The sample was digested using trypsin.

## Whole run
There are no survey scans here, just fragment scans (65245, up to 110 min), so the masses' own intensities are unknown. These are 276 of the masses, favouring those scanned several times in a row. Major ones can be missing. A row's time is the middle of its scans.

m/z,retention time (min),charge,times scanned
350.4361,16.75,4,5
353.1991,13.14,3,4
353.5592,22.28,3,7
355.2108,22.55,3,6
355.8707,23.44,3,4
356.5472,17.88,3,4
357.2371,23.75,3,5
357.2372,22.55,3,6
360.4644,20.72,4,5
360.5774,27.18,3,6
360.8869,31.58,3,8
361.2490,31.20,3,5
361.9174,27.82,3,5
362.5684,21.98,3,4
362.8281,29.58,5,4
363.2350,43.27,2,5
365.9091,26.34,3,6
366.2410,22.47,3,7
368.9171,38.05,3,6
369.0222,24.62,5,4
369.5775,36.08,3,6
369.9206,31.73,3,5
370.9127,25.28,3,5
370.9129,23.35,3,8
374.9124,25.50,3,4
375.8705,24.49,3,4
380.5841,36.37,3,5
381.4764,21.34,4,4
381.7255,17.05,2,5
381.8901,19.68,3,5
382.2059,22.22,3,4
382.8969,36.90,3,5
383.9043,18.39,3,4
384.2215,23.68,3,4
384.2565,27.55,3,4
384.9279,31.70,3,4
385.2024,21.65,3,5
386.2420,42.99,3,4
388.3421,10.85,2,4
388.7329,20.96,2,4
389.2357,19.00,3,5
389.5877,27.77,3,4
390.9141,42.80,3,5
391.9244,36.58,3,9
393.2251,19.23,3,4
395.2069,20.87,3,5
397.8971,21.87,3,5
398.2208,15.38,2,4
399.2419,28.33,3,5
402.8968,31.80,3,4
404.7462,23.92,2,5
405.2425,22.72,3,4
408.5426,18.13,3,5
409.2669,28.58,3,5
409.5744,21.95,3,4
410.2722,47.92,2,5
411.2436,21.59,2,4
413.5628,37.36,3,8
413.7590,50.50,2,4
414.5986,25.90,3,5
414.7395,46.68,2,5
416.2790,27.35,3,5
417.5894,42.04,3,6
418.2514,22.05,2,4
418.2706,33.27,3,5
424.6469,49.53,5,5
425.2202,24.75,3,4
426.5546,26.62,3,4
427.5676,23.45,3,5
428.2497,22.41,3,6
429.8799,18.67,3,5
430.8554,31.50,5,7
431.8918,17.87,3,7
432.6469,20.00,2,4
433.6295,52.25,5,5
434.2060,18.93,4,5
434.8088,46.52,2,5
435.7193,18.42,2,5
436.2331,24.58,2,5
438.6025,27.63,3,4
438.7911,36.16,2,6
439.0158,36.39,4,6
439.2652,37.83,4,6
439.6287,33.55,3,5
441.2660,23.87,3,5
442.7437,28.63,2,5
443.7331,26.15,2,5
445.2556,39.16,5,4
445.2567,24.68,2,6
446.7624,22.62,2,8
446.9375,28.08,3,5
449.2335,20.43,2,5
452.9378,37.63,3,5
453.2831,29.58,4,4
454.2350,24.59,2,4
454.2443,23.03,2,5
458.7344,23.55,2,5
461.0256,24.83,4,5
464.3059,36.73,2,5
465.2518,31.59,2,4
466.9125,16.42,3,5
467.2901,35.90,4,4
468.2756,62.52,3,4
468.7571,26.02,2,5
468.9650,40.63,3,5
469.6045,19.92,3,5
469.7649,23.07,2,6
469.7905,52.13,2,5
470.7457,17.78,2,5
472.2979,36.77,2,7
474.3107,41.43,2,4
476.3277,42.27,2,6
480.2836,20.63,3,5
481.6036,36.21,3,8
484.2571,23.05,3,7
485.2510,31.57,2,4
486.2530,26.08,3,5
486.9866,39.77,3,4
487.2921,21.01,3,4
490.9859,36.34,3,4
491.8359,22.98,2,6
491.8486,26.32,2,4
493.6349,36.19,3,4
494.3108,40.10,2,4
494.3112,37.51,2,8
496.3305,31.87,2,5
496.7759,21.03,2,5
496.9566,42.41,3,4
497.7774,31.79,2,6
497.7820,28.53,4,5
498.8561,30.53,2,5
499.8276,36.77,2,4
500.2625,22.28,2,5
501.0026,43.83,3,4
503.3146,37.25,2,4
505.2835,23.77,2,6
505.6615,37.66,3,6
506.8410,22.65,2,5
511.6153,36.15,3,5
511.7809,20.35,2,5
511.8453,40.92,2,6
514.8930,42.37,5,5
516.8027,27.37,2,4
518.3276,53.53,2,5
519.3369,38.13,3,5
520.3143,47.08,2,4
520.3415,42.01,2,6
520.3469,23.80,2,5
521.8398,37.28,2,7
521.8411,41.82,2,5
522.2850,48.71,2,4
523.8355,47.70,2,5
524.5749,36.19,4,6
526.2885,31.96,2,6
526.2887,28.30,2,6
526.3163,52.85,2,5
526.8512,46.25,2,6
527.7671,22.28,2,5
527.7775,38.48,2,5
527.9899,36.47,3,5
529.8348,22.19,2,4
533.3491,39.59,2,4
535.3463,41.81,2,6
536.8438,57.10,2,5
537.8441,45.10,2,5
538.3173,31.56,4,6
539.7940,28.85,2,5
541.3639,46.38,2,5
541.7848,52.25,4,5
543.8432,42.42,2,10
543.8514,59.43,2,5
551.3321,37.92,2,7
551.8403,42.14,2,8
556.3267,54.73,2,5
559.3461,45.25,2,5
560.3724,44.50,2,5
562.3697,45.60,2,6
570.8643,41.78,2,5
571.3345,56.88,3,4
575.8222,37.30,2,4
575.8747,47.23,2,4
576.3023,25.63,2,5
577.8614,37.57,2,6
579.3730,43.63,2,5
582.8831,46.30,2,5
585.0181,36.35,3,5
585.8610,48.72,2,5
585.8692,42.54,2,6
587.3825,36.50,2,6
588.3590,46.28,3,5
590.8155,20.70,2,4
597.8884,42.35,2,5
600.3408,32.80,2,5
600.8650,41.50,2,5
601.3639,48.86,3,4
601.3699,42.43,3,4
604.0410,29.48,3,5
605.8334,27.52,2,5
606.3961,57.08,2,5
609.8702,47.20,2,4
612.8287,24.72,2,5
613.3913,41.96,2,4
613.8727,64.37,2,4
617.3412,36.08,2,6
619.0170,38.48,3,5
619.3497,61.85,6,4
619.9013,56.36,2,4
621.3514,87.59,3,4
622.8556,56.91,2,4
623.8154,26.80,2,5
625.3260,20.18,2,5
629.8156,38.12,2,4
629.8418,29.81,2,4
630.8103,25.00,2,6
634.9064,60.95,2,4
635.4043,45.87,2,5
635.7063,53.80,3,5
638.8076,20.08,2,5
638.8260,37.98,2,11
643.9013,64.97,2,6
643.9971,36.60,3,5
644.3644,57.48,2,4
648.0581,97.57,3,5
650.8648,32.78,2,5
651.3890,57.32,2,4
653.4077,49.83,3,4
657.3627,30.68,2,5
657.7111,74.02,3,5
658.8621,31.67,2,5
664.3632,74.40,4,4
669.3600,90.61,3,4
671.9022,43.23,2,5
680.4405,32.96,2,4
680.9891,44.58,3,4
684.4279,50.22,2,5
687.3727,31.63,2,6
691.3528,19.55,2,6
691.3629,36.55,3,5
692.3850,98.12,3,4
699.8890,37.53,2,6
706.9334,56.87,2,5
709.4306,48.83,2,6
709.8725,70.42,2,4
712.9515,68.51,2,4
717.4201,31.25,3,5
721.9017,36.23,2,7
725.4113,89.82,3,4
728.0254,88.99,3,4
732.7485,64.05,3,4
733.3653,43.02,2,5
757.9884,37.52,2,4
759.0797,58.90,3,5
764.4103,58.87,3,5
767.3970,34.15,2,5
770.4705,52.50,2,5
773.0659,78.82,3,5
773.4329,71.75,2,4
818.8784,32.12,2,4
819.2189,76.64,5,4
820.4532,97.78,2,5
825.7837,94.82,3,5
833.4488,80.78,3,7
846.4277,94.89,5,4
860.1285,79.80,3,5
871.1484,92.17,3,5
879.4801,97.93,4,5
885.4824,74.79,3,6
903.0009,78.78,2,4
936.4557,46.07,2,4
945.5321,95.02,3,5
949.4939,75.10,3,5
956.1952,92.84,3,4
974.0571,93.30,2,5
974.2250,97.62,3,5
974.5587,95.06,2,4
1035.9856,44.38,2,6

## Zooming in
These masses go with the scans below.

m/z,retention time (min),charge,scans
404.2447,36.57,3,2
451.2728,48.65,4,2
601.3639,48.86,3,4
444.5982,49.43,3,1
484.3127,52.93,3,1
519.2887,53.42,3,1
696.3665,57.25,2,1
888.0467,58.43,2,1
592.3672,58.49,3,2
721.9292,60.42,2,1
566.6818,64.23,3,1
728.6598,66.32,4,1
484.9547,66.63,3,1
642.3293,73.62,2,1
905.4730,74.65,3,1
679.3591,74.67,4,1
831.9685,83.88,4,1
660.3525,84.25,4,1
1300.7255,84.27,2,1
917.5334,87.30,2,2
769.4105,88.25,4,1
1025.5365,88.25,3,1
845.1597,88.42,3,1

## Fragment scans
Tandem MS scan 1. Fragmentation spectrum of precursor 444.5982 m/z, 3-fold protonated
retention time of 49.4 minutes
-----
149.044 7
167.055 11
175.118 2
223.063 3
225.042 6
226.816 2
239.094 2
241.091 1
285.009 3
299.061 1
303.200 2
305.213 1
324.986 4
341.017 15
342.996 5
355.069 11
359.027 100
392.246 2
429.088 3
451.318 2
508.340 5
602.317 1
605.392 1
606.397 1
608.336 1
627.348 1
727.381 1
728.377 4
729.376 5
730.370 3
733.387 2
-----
Top hit: [+304.2071]-SFSTPGK[+304.2071]
Certainty: 0.90
Close rivals: n/a
Matched peaks:
ion	m/z
y3++	303.200
tag ion	305.213
b1	392.246
y1	451.318
y2	508.340
y3	605.392
b3-H2O	608.336

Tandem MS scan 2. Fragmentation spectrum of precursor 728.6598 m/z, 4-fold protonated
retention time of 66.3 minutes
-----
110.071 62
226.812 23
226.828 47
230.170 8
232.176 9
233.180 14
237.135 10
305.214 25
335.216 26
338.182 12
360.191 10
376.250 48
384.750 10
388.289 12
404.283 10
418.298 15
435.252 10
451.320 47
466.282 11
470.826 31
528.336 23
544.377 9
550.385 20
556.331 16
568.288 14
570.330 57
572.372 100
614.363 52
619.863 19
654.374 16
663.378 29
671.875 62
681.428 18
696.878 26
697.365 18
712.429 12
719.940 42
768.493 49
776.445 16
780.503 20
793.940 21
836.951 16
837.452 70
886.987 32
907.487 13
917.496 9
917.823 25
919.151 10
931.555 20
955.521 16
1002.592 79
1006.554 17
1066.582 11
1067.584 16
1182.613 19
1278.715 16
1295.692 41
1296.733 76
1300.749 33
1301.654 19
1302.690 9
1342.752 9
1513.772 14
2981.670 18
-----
Top hit: [+304.2071]-APVPVYAHVSMIN[+0.9840]GDDGK[+304.2071]K[+304.2071]
Certainty: 0.99
Close rivals: n/a
Matched peaks:
ion	m/z
immonium H	110.071
int HV	237.135
tag ion	305.214
int PVY	360.191
b1	376.250
y1	451.320
y3++	470.826
y4++	528.336
a3	544.377
int PVYAH	568.288
b8++	570.330
b3	572.372
y6++	614.363
b9++	619.863
b10-H2O++	654.374
b10++	663.378
y7++	671.875
b5	768.493
y9++	793.940
y10++	837.452
y11++	886.987
b6	931.555
y12++	955.521
b7	1002.592
y7	1342.752

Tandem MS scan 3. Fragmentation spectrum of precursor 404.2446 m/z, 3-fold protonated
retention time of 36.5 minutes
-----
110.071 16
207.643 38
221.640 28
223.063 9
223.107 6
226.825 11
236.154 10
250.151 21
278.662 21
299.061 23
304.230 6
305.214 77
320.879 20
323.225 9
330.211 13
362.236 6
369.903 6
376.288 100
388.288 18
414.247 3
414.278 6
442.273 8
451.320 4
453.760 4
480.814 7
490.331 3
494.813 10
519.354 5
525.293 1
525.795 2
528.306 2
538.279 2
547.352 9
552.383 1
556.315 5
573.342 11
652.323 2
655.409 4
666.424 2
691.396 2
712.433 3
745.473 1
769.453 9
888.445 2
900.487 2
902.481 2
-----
Top hit: no confident match

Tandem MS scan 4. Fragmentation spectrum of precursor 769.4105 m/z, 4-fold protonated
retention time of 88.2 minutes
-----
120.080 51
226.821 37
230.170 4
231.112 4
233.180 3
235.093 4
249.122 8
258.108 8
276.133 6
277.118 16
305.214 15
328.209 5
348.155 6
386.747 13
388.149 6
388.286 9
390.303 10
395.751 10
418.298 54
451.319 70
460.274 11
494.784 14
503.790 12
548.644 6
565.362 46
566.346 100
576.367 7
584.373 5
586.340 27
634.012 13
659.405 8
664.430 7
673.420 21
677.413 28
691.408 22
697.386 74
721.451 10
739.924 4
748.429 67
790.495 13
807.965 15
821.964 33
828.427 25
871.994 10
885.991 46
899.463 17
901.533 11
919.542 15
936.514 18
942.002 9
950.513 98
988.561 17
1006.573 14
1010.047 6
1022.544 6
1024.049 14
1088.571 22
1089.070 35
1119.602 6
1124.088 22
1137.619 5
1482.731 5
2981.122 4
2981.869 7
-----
Top hit: [+304.2071]-LPSALDNRPLNFQEFEAMMDK[+304.2071]
Certainty: 0.90
Close rivals: n/a
Matched peaks:
ion	m/z
immonium F	120.080
int EF-CO	249.122
int QE	258.108
int FQ	276.133
int EF	277.118
tag ion	305.214
int FEA	348.155
a1	390.303
b1	418.298
y1	451.319
y2	566.346
b3-H2O	584.373
b8++	586.340
b4	673.420
b10++	691.408
y3	697.386
b11++	748.429
b12++	821.964
y4	828.427
b13++	885.991
y5	899.463
b6	901.533
b14-NH3++	942.002
b14++	950.513
b15++	1024.049
b16++	1088.571
b16++ M+1	1089.070
b17++	1124.088

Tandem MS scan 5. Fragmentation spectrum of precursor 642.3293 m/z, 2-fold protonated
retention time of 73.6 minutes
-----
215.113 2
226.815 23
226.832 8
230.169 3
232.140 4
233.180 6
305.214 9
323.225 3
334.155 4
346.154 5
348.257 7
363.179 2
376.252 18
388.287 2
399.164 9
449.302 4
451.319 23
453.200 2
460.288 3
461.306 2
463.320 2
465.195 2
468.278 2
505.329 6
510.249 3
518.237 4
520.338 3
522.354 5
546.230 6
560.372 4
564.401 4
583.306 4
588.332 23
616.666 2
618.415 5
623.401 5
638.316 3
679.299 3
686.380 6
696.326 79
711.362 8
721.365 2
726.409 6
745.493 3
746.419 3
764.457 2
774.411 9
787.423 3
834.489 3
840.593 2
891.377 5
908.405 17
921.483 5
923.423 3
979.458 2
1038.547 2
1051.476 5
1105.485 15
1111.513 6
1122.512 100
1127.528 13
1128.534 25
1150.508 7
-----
Top hit: [+304.2071]-APDWFMGR
Certainty: 0.99
Close rivals: n/a
Matched peaks:
ion	m/z
y2-NH3	215.113
y2	232.140
tag ion	305.214
y3-NH3	346.154
a1	348.257
y3	363.179
b1	376.252
int PDW	399.164
int WFM	465.195
y4	510.249
b3	588.332
y5-NH3	679.299
y5	696.326
a4	746.419
b4	774.411
y7-NH3	891.377
y7	908.405
b5	921.483

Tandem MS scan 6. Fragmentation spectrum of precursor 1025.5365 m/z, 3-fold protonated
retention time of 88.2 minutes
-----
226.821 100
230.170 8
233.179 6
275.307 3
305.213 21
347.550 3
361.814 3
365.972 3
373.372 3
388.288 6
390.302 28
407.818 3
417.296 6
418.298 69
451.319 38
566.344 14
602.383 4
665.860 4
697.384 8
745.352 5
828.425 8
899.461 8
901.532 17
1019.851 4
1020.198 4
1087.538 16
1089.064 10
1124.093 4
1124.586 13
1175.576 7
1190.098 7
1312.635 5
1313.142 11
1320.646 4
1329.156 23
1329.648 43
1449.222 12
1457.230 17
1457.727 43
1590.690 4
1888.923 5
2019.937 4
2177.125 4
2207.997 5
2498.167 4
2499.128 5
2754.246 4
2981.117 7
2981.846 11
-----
The same neutral mass as scan 4, at another charge and at about the same time. The peaks in common include that scan's b1, b6, b17++, y1, y2, y3, y4 and y5.
Top hit: [+304.2071]-LPSALDNRPLNFQEFEAMMDK[+304.2071]
Certainty: 0.90
Close rivals: n/a
Matched peaks:
ion	m/z
tag ion	305.213
a1	390.302
b1	418.298
y1	451.319
y2	566.344
b3	602.383
y3	697.384
y4	828.425
y5	899.461
b6	901.532
p-NH3+++	1019.851
y15++	1087.538
b17++	1124.093
y7	1175.576
b20++	1312.635
b20++ M+1	1313.142
y20-NH3++	1320.646
y20++	1329.156
y20++ M+1	1329.648

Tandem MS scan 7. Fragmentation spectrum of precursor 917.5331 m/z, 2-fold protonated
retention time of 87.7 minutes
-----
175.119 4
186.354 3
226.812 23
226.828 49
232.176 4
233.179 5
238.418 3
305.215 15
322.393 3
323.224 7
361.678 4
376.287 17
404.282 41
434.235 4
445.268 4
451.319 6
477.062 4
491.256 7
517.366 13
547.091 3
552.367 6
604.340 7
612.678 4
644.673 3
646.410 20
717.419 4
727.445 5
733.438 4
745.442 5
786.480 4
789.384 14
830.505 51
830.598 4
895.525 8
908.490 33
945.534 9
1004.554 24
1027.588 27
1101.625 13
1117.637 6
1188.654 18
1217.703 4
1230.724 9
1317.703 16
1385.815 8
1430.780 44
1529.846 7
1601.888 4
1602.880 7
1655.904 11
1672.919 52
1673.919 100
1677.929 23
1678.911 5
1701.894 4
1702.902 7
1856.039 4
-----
Top hit: [+304.2071]-VLESGVDILIGTTGR
Certainty: 0.99
Close rivals: n/a
Matched peaks:
ion	m/z
y1	175.119
tag ion	305.215
a1	376.287
b1	404.282
y4	434.235
y5	491.256
b2	517.366
y6	604.340
b3	646.410
y7	717.419
b4	733.438
y8	830.505
y9	945.534
b7	1004.554
y11	1101.625
b8	1117.637
y12	1188.654
b9	1230.724
y13	1317.703
y14	1430.780

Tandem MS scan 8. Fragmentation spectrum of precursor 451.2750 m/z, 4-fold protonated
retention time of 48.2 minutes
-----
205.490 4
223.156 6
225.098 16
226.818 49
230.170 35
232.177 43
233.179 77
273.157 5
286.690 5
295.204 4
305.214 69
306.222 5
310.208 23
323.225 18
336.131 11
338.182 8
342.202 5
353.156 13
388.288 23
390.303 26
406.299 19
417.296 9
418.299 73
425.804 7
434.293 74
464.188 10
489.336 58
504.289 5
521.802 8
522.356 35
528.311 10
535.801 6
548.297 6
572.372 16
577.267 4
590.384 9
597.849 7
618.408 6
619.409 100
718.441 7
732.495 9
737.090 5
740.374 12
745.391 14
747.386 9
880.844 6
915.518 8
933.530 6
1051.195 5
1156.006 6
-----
Top hit: [+304.2071]-LATQQSHIPAK[+304.2071]
Certainty: 0.99
Close rivals: n/a
Matched peaks:
ion	m/z
int SH	225.098
tag ion	305.214
y3++	310.208
int SHI	338.182
int QSH	353.156
a1	390.303
b1	418.299
y1-NH3	434.293
b2	489.336
y2	522.356
b7++	535.801
b3-H2O	572.372
b3	590.384
y8-H2O++	597.849
y3	619.409
b4	718.441
y4	732.495
b6-H2O	915.518
b6	933.530

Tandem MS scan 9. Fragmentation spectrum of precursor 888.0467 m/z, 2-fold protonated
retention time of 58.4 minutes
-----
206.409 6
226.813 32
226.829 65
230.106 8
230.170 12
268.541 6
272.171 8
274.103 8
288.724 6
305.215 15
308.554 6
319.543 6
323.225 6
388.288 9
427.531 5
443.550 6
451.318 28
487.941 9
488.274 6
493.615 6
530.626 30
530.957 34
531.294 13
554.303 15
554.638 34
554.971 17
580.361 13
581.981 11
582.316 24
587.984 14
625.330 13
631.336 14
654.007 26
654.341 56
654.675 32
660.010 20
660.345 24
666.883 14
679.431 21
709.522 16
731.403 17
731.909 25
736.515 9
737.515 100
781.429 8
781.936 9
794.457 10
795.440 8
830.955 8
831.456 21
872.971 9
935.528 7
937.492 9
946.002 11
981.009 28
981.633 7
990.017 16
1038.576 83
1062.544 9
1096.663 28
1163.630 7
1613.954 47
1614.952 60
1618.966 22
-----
Top hit: [+304.2071]-K[+304.2071]PFDVEK[+304.2071]
Certainty: 0.95
Close rivals: n/a
Matched peaks:
ion	m/z
tag ion	305.215
y1	451.318
y2	580.361
y3	679.431
a1	709.522
b1	737.515
y4	794.457
b3	981.633
y6	1038.576
b4	1096.663

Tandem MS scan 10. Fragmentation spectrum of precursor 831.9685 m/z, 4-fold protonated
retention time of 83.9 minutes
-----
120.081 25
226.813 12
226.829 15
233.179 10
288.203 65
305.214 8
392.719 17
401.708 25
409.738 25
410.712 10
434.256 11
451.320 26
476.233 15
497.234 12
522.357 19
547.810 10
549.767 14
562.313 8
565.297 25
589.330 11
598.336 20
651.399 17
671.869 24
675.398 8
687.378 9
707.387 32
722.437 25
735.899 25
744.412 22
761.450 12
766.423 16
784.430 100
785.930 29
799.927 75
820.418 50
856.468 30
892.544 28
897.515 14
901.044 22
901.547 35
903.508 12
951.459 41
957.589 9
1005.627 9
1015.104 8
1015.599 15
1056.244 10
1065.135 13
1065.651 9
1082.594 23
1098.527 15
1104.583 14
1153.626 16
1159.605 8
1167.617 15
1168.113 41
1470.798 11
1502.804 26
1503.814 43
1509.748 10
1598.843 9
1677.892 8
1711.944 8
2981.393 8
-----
Top hit: [+304.2071]-EMPSAMFVVDLPK[+304.2071]EHIAVAEAK[+304.2071]
Certainty: 0.99
Close rivals: n/a
Matched peaks:
ion	m/z
immonium F	120.081
tag ion	305.214
b1	434.256
y1	451.320
y2	522.357
b2	565.297
y3	651.399
y4	722.437
b5	820.418
y6	892.544
y11++	901.044
y11++ M+1	901.547
b6	951.459
y12++	957.589
y7	1005.627
y13++	1015.104
y13++ M+1	1015.599
b7	1098.527
Probable second peptide in the scan: [+304.2071]-IREDYLTFAGQLPGNLDIR (3+, m/z 832.46): y2 288.203, y6 687.378, y7 784.430, y8 897.515, y10 1082.594, y11 1153.626, b10 1470.798, b11 1598.843, y15 1677.892, b12 1711.944

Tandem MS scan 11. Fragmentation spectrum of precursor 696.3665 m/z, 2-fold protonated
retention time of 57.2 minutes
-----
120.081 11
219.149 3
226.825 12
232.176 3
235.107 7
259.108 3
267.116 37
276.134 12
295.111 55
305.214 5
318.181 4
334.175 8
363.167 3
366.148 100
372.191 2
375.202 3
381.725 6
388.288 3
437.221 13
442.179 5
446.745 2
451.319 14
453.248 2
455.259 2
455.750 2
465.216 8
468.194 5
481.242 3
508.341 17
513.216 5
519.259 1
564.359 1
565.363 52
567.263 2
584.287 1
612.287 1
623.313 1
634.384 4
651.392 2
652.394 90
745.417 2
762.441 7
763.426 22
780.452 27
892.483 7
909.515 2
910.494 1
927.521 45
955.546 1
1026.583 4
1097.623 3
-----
Top hit: MYAVFQSGGK[+304.2071]
Certainty: 0.99
Close rivals: n/a
Matched peaks:
ion	m/z
immonium F	120.081
int YA	235.107
a2	267.116
int FQ	276.134
b2	295.111
tag ion	305.214
int AVF	318.181
int YAV	334.175
int FQS	363.167
b3	366.148
int VFQ	375.202
y5-H2O++	381.725
a4	437.221
y1	451.319
y6-H2O++	455.259
y6-NH3++	455.750
b4	465.216
int YAVF	481.242
y2	508.341
y3	565.363
a5	584.287
b5	612.287
y4-H2O	634.384
y4	652.394
y5-H2O	762.441
y5-NH3	763.426
y5	780.452
y6-H2O	909.515
y6-NH3	910.494
y6	927.521
y7	1026.583
y8	1097.623

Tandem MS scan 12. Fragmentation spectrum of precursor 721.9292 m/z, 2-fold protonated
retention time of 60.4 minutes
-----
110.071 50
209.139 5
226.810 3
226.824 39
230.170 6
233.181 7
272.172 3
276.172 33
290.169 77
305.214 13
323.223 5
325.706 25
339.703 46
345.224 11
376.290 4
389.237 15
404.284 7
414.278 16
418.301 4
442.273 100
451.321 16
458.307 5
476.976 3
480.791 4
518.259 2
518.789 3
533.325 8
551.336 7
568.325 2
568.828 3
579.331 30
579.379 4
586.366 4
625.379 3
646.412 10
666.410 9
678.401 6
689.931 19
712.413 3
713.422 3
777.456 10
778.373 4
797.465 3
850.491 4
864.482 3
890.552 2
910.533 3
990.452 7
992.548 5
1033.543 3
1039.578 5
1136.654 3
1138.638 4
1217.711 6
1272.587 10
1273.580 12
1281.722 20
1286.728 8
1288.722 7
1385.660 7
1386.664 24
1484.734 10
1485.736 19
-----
Top hit: [+304.2071]-VELMSQK[+304.2071]
Certainty: 0.90
Close rivals: n/a
Matched peaks:
ion	m/z
tag ion	305.214
a1	376.290
b1	404.284
y1	451.321
b2	533.325
y2	579.379
b3	646.412
y3	666.410
p-NH3++	713.422
b4	777.456
b5	864.482
y5	910.533
b6	992.548
y6	1039.578

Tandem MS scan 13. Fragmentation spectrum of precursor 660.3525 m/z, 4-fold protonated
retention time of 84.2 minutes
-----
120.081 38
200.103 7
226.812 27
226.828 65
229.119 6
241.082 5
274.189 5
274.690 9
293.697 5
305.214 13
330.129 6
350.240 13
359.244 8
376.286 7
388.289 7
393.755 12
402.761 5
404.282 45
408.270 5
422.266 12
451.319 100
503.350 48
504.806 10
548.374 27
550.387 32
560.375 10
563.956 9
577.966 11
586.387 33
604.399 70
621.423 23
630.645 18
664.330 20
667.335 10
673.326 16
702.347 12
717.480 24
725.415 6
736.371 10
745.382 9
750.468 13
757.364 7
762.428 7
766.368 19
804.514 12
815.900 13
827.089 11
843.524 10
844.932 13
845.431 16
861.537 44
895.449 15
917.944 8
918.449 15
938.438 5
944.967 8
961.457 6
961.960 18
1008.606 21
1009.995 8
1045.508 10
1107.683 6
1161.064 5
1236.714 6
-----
Top hit: [+304.2071]-VVTLSGFVESQAQAEEAVK[+304.2071] with a calcium ion in place of two protons (+37.947 Da) (unlocalised)
Certainty: 0.90
Close rivals: n/a
Matched peaks:
ion	m/z
immonium F	120.081
int QA	200.103
tag ion	305.214
int AEE	330.129
a1	376.286
b1	404.282
y1	451.319
b2	503.350
y2	550.387
b3-H2O	586.387
b3	604.399
y3	621.423
b4	717.480
y4	750.468
y11-H2O++	757.364
y11++	766.368
b5	804.514
y12++	815.900
b6-H2O	843.524
b6	861.537
y14++	917.944
y14++ M+1	918.449
y15++	961.457
b7	1008.606

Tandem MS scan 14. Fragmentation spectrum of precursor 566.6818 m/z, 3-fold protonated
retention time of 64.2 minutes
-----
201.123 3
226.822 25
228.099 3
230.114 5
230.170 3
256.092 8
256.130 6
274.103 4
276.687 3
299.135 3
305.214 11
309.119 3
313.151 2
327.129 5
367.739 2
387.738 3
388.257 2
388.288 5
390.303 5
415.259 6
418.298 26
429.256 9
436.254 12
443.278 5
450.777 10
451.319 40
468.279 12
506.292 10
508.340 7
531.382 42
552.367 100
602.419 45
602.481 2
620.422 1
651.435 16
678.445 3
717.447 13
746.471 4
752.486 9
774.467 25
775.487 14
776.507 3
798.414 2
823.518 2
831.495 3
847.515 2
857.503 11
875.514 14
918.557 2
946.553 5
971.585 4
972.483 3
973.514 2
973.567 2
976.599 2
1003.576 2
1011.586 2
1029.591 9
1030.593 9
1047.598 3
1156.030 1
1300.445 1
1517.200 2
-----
Top hit: [+304.2071]-LLAN[+0.9840]GTATVTK[+304.2071]
Certainty: 0.99
Close rivals: n/a
Matched peaks:
ion	m/z
int TV	201.123
int GTA	230.114
int N[+0.9840]GT-H2O	256.092
int N[+0.9840]GT	274.103
y2++	276.687
tag ion	305.214
y4-H2O++	367.739
a1	390.303
b1	418.298
y1	451.319
b2	531.382
y2	552.367
b3	602.419
y3	651.435
b4	717.447
a5	746.471
y4	752.486
b5	774.467
y5	823.518
a6	847.515
b6-H2O	857.503
b6	875.514
a7	918.557
b7	946.553
b8-H2O	1029.591
b8-H2O M+1	1030.593
b8	1047.598

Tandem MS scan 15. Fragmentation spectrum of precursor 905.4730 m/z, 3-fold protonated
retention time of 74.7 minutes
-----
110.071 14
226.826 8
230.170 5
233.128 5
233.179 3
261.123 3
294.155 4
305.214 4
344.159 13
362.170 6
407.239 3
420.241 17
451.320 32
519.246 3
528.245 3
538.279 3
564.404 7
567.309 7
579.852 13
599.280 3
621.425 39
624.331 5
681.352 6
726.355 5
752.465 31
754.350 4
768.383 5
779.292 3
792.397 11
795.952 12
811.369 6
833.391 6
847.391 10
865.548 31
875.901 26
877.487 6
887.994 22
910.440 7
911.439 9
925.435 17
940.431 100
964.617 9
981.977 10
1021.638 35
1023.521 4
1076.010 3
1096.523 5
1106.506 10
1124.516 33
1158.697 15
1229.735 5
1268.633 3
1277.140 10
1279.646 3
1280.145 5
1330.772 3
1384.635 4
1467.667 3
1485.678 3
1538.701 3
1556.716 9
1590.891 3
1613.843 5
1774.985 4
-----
Top hit: [+304.2071]-DFGGSGDPSPYTAHGVLMGIK[+304.2071]
Certainty: 0.99
Close rivals: n/a
Matched peaks:
ion	m/z
immonium H	110.071
int PY-CO	233.128
int PY	261.123
int HGV	294.155
tag ion	305.214
int PYT-H2O	344.159
int PYT	362.170
int HGVL	407.239
b1	420.241
y1	451.320
y2	564.404
b2	567.309
y8++	579.852
y3	621.425
b3	624.331
b4	681.352
y4	752.465
b5	768.383
y12++	795.952
b14++	847.391
y5	865.548
b15++	875.901
y14++	887.994
b16++	925.435
b7	940.431
y6	964.617
b17++	981.977
y7	1021.638
b19++	1076.010
a9	1096.523
b9-H2O	1106.506
b9	1124.516
y8	1158.697
y9	1229.735
y10	1330.772
b11	1384.635
b12-H2O	1467.667
b12	1485.678
b13-H2O	1538.701
b13	1556.716
y12	1590.891
y14	1774.985

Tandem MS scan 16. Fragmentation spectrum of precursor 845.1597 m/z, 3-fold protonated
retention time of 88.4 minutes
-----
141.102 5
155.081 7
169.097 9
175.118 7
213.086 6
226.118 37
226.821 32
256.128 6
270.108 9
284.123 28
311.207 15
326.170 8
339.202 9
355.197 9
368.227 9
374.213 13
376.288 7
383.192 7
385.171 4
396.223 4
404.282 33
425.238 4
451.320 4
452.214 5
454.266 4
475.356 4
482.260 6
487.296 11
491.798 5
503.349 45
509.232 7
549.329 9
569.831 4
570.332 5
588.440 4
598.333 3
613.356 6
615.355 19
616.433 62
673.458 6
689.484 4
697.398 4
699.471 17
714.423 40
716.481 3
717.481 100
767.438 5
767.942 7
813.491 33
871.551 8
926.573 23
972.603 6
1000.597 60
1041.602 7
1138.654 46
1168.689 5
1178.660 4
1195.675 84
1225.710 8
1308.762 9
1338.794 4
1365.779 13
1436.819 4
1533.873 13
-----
Top hit: [+304.2071]-VVITPGEPAGIGPDLVVQLAQR
Certainty: 0.99
Close rivals: n/a
Matched peaks:
ion	m/z
int PA-CO	141.102
int PG	155.081
int PA	169.097
y1	175.118
int PD	213.086
int PAG	226.118
int TPG	256.128
int GPD	270.108
int PGE	284.123
int PDL	326.170
int PAGI	339.202
y3	374.213
a1	376.288
int IGPD	383.192
int TPGE	385.171
int PAGIG	396.223
b1	404.282
int PDLV	425.238
int PGEPA	452.214
a2	475.356
y4	487.296
b2	503.349
int PGEPAG	509.232
y10++	569.831
y10++ M+1	570.332
a3	588.440
y5	615.355
b3	616.433
a4	689.484
y6-NH3	697.398
b4-H2O	699.471
y6	714.423
b4	717.481
y15++	767.438
y15++ M+1	767.942
y7	813.491
b6	871.551
y8	926.573
a7	972.603
b7	1000.597
y9	1041.602
y10	1138.654
b9	1168.689
y11	1195.675
b10	1225.710
y12	1308.762
b11	1338.794
y13	1365.779
y14	1436.819
y15	1533.873

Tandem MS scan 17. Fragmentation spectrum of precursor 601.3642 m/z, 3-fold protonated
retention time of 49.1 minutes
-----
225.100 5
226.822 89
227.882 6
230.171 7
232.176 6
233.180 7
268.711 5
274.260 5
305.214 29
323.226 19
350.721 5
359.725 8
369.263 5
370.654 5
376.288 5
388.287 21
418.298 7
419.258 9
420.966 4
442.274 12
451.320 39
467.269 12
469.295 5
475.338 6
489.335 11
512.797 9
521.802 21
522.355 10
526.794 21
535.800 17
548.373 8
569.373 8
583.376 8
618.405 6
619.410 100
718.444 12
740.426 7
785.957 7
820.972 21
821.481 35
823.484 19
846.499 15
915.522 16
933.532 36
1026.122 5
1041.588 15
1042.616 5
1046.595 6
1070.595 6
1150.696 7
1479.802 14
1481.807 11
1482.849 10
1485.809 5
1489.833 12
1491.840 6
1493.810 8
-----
The same neutral mass as scan 8, at another charge. Recurring here: that scan's b1, b2, b4, b6, b7++, y2 and y3.
Top hit: [+304.2071]-LATQQSHIPAK[+304.2071]
Certainty: 0.99
Close rivals: n/a
Matched peaks:
ion	m/z
tag ion	305.214
b1	418.298
y1	451.320
b2	489.335
y2	522.355
b7-H2O++	526.794
b7++	535.800
y3	619.410
b4	718.444
b5	846.499
b6-H2O	915.522
b6	933.532
b7	1070.595

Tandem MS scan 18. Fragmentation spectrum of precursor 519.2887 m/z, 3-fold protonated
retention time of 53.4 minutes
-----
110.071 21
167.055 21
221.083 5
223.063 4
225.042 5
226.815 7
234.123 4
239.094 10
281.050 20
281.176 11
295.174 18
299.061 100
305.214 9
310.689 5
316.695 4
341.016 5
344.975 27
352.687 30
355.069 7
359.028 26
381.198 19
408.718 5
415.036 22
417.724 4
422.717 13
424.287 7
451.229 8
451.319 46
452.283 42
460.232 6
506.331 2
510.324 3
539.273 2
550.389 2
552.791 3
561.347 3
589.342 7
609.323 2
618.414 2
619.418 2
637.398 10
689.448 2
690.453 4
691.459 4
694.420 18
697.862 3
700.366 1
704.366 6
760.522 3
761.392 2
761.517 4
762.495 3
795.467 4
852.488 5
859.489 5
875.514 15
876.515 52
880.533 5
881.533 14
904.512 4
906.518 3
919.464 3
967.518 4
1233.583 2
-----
Top hit: [+304.2071]-FHDGTGWK[+304.2071]
Certainty: 0.99
Close rivals: n/a
Matched peaks:
ion	m/z
immonium H	110.071
b2++	295.174
tag ion	305.214
y2-NH3++	310.689
b3++	352.687
b4++	381.198
b5-H2O++	422.717
a1	424.287
b6-H2O++	451.229
y1	451.319
b1	452.283
b6++	460.232
y7++	552.791
a2	561.347
b2	589.342
y2	637.398
y3	694.420
b3	704.366
b4	761.392
y4	795.467
y5	852.488
b6	919.464
y6	967.518

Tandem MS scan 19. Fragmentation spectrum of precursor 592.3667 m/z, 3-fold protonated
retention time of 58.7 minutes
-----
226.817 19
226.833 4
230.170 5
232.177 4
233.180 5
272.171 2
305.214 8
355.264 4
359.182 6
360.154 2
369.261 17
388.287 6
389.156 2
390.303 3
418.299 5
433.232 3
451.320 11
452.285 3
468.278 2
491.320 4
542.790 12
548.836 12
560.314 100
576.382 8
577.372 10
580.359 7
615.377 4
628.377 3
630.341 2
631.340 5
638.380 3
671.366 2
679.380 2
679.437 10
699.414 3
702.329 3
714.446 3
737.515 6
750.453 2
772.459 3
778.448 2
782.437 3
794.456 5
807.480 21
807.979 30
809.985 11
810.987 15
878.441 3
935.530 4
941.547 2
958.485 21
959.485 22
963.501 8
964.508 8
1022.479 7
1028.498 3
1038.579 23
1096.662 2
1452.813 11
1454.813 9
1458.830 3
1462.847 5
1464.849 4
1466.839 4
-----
The same neutral mass as scan 9, at another charge and at about the same time. Recurring here: scan 9's b1, b4, y1, y2, y3, y4 and y6.
Top hit: [+304.2071]-K[+304.2071]PFDVEK[+304.2071]
Certainty: 0.98
Close rivals: n/a
Matched peaks:
ion	m/z
tag ion	305.214
b1++	369.261
y1	451.320
b3++	491.320
b4++	548.836
y2	580.359
y3	679.437
b1	737.515
y4	794.456
y6	1038.579
b4	1096.662

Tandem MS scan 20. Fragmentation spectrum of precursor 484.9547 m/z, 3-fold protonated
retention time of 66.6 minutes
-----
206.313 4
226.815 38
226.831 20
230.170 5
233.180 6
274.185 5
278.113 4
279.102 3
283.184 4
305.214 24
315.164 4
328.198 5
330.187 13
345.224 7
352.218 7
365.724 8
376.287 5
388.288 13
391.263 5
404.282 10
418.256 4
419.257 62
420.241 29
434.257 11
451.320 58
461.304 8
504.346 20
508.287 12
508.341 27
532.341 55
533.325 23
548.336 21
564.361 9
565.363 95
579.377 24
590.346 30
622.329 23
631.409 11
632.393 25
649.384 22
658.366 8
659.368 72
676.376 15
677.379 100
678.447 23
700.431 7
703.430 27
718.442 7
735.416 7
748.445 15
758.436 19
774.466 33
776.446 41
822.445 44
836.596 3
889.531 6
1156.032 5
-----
Top hit: [+304.2071]-NIVSLNYAVR
Certainty: 0.99
Close rivals: n/a
Matched peaks:
ion	m/z
y2	274.185
tag ion	305.214
int SLN	315.164
y3-NH3	328.198
y3	345.224
a1	391.263
b1	419.257
a2	504.346
y4	508.287
b2	532.341
y5	622.329
b3	631.409
b4-H2O	700.431
b4	718.442
y6	735.416
y7	822.445
Probable second peptide in the scan: [+304.2071]-DLGSVLNK[+304.2071] (3+, m/z 485.30): y1 451.320, b2 533.325, y2 565.363, b3 590.346, b4 677.379, y3 678.447, b5 776.446, b6 889.531

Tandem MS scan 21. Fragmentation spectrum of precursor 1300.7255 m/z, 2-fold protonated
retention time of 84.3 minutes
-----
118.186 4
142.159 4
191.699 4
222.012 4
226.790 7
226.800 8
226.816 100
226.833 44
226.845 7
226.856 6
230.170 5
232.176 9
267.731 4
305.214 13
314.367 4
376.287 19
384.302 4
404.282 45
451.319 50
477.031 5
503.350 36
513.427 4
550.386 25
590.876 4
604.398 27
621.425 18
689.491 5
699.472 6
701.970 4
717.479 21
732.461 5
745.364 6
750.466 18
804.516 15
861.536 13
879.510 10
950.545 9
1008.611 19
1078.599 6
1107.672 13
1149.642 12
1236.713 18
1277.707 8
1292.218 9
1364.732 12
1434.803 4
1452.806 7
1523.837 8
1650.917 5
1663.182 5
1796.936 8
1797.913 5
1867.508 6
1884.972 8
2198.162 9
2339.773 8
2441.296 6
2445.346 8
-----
Compared with scan 13, this peptide measures about 37.94 Da lighter. The peaks in common include scan 13's b4, b5, b6, b7, y1, y2, y3 and y4.
Top hit: [+304.2071]-VVTLSGFVESQAQAEEAVK[+304.2071]
Certainty: 0.99
Close rivals: n/a
Matched peaks:
ion	m/z
tag ion	305.214
a1	376.287
b1	404.282
y1	451.319
b2	503.350
y2	550.386
b3	604.398
y3	621.425
a4	689.491
b4-H2O	699.472
b4	717.479
y4-H2O	732.461
y4	750.466
b5	804.516
b6	861.536
y5	879.510
y6	950.545
b7	1008.611
y7	1078.599
b8	1107.672
y8	1149.642
b9	1236.713
y9	1277.707
p-NH3++	1292.218
y10	1364.732
y14	1796.936

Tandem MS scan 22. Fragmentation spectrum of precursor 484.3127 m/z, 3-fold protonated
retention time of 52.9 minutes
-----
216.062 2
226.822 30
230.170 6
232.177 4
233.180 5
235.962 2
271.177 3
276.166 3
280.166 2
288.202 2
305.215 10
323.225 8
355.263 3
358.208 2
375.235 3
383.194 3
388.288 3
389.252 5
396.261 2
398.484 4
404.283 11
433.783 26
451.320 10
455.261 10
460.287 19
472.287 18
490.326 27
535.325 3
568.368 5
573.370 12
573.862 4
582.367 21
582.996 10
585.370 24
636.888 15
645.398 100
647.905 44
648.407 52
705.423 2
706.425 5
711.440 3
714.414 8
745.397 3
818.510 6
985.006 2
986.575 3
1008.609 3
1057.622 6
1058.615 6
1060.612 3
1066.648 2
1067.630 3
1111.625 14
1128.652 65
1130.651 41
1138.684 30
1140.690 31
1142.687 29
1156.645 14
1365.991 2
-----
Top hit: [+304.2071]-K[+304.2071]EIPSLR
Certainty: 0.99
Close rivals: n/a
Matched peaks:
ion	m/z
y2-NH3	271.177
y2	288.202
tag ion	305.215
y3-NH3	358.208
y3	375.235
b2++	433.783
y4-NH3	455.261
y4	472.287
b3++	490.326
b5++	582.367
y5	585.370
y6	714.414

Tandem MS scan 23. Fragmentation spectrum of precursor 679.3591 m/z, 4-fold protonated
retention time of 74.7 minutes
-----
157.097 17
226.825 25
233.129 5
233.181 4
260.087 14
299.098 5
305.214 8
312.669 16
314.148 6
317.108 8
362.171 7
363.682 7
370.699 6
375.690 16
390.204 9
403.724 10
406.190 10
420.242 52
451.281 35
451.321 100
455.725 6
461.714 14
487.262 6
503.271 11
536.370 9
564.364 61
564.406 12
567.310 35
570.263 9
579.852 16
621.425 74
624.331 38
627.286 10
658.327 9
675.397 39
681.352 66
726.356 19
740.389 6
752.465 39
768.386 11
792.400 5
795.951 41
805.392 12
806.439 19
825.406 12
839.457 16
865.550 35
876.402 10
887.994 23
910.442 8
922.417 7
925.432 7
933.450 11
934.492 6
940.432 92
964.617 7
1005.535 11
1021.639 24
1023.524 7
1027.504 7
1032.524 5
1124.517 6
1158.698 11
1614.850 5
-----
Same neutral mass as scan 15, at another charge and at about the same time. Recurring here: scan 15's y4, y5, y6, y7, y8, y8++, y12++ and y14++.
Top hit: [+304.2071]-DFGGSGDPSPYTAHGVLMGIK[+304.2071]
Certainty: 0.99
Close rivals: n/a
Matched peaks:
ion	m/z
int GV	157.097
int SGD	260.087
tag ion	305.214
int GSGD	317.108
int PYT	362.171
b1	420.242
y1	451.321
y2	564.406
b2	567.310
int PYTAH	570.263
y8++	579.852
y3	621.425
b3	624.331
int PYTAHG	627.286
b4	681.352
a5	740.389
y4	752.465
b5	768.386
y12++	795.951
b6	825.406
y5	865.550
y14++	887.994
b7-H2O	922.417
b16++	925.432
b7	940.432
y6	964.617
y7	1021.639
b9	1124.517
y8	1158.698

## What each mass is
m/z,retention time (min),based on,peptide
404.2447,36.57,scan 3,unassigned
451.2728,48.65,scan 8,[+304.2071]-LATQQSHIPAK[+304.2071]
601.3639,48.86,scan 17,[+304.2071]-LATQQSHIPAK[+304.2071]
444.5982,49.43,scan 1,[+304.2071]-SFSTPGK[+304.2071]
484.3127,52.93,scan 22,[+304.2071]-K[+304.2071]EIPSLR
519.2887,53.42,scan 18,[+304.2071]-FHDGTGWK[+304.2071]
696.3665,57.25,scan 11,MYAVFQSGGK[+304.2071]
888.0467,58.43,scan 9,[+304.2071]-K[+304.2071]PFDVEK[+304.2071]
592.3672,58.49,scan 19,[+304.2071]-K[+304.2071]PFDVEK[+304.2071]
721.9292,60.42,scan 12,[+304.2071]-VELMSQK[+304.2071]
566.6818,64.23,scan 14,[+304.2071]-LLAN[+0.9840]GTATVTK[+304.2071]
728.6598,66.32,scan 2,[+304.2071]-APVPVYAHVSMIN[+0.9840]GDDGK[+304.2071]K[+304.2071]
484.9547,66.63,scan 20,[+304.2071]-NIVSLNYAVR
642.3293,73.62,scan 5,[+304.2071]-APDWFMGR
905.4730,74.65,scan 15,[+304.2071]-DFGGSGDPSPYTAHGVLMGIK[+304.2071]
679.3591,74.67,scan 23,[+304.2071]-DFGGSGDPSPYTAHGVLMGIK[+304.2071]
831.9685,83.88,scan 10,[+304.2071]-EMPSAMFVVDLPK[+304.2071]EHIAVAEAK[+304.2071]
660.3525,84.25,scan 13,[+304.2071]-VVTLSGFVESQAQAEEAVK[+304.2071] with a calcium ion in place of two protons (+37.947 Da); the site is not settled
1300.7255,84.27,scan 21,[+304.2071]-VVTLSGFVESQAQAEEAVK[+304.2071]
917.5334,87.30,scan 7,[+304.2071]-VLESGVDILIGTTGR
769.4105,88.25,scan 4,[+304.2071]-LPSALDNRPLNFQEFEAMMDK[+304.2071]
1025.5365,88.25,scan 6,[+304.2071]-LPSALDNRPLNFQEFEAMMDK[+304.2071]
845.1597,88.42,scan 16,[+304.2071]-VVITPGEPAGIGPDLVVQLAQR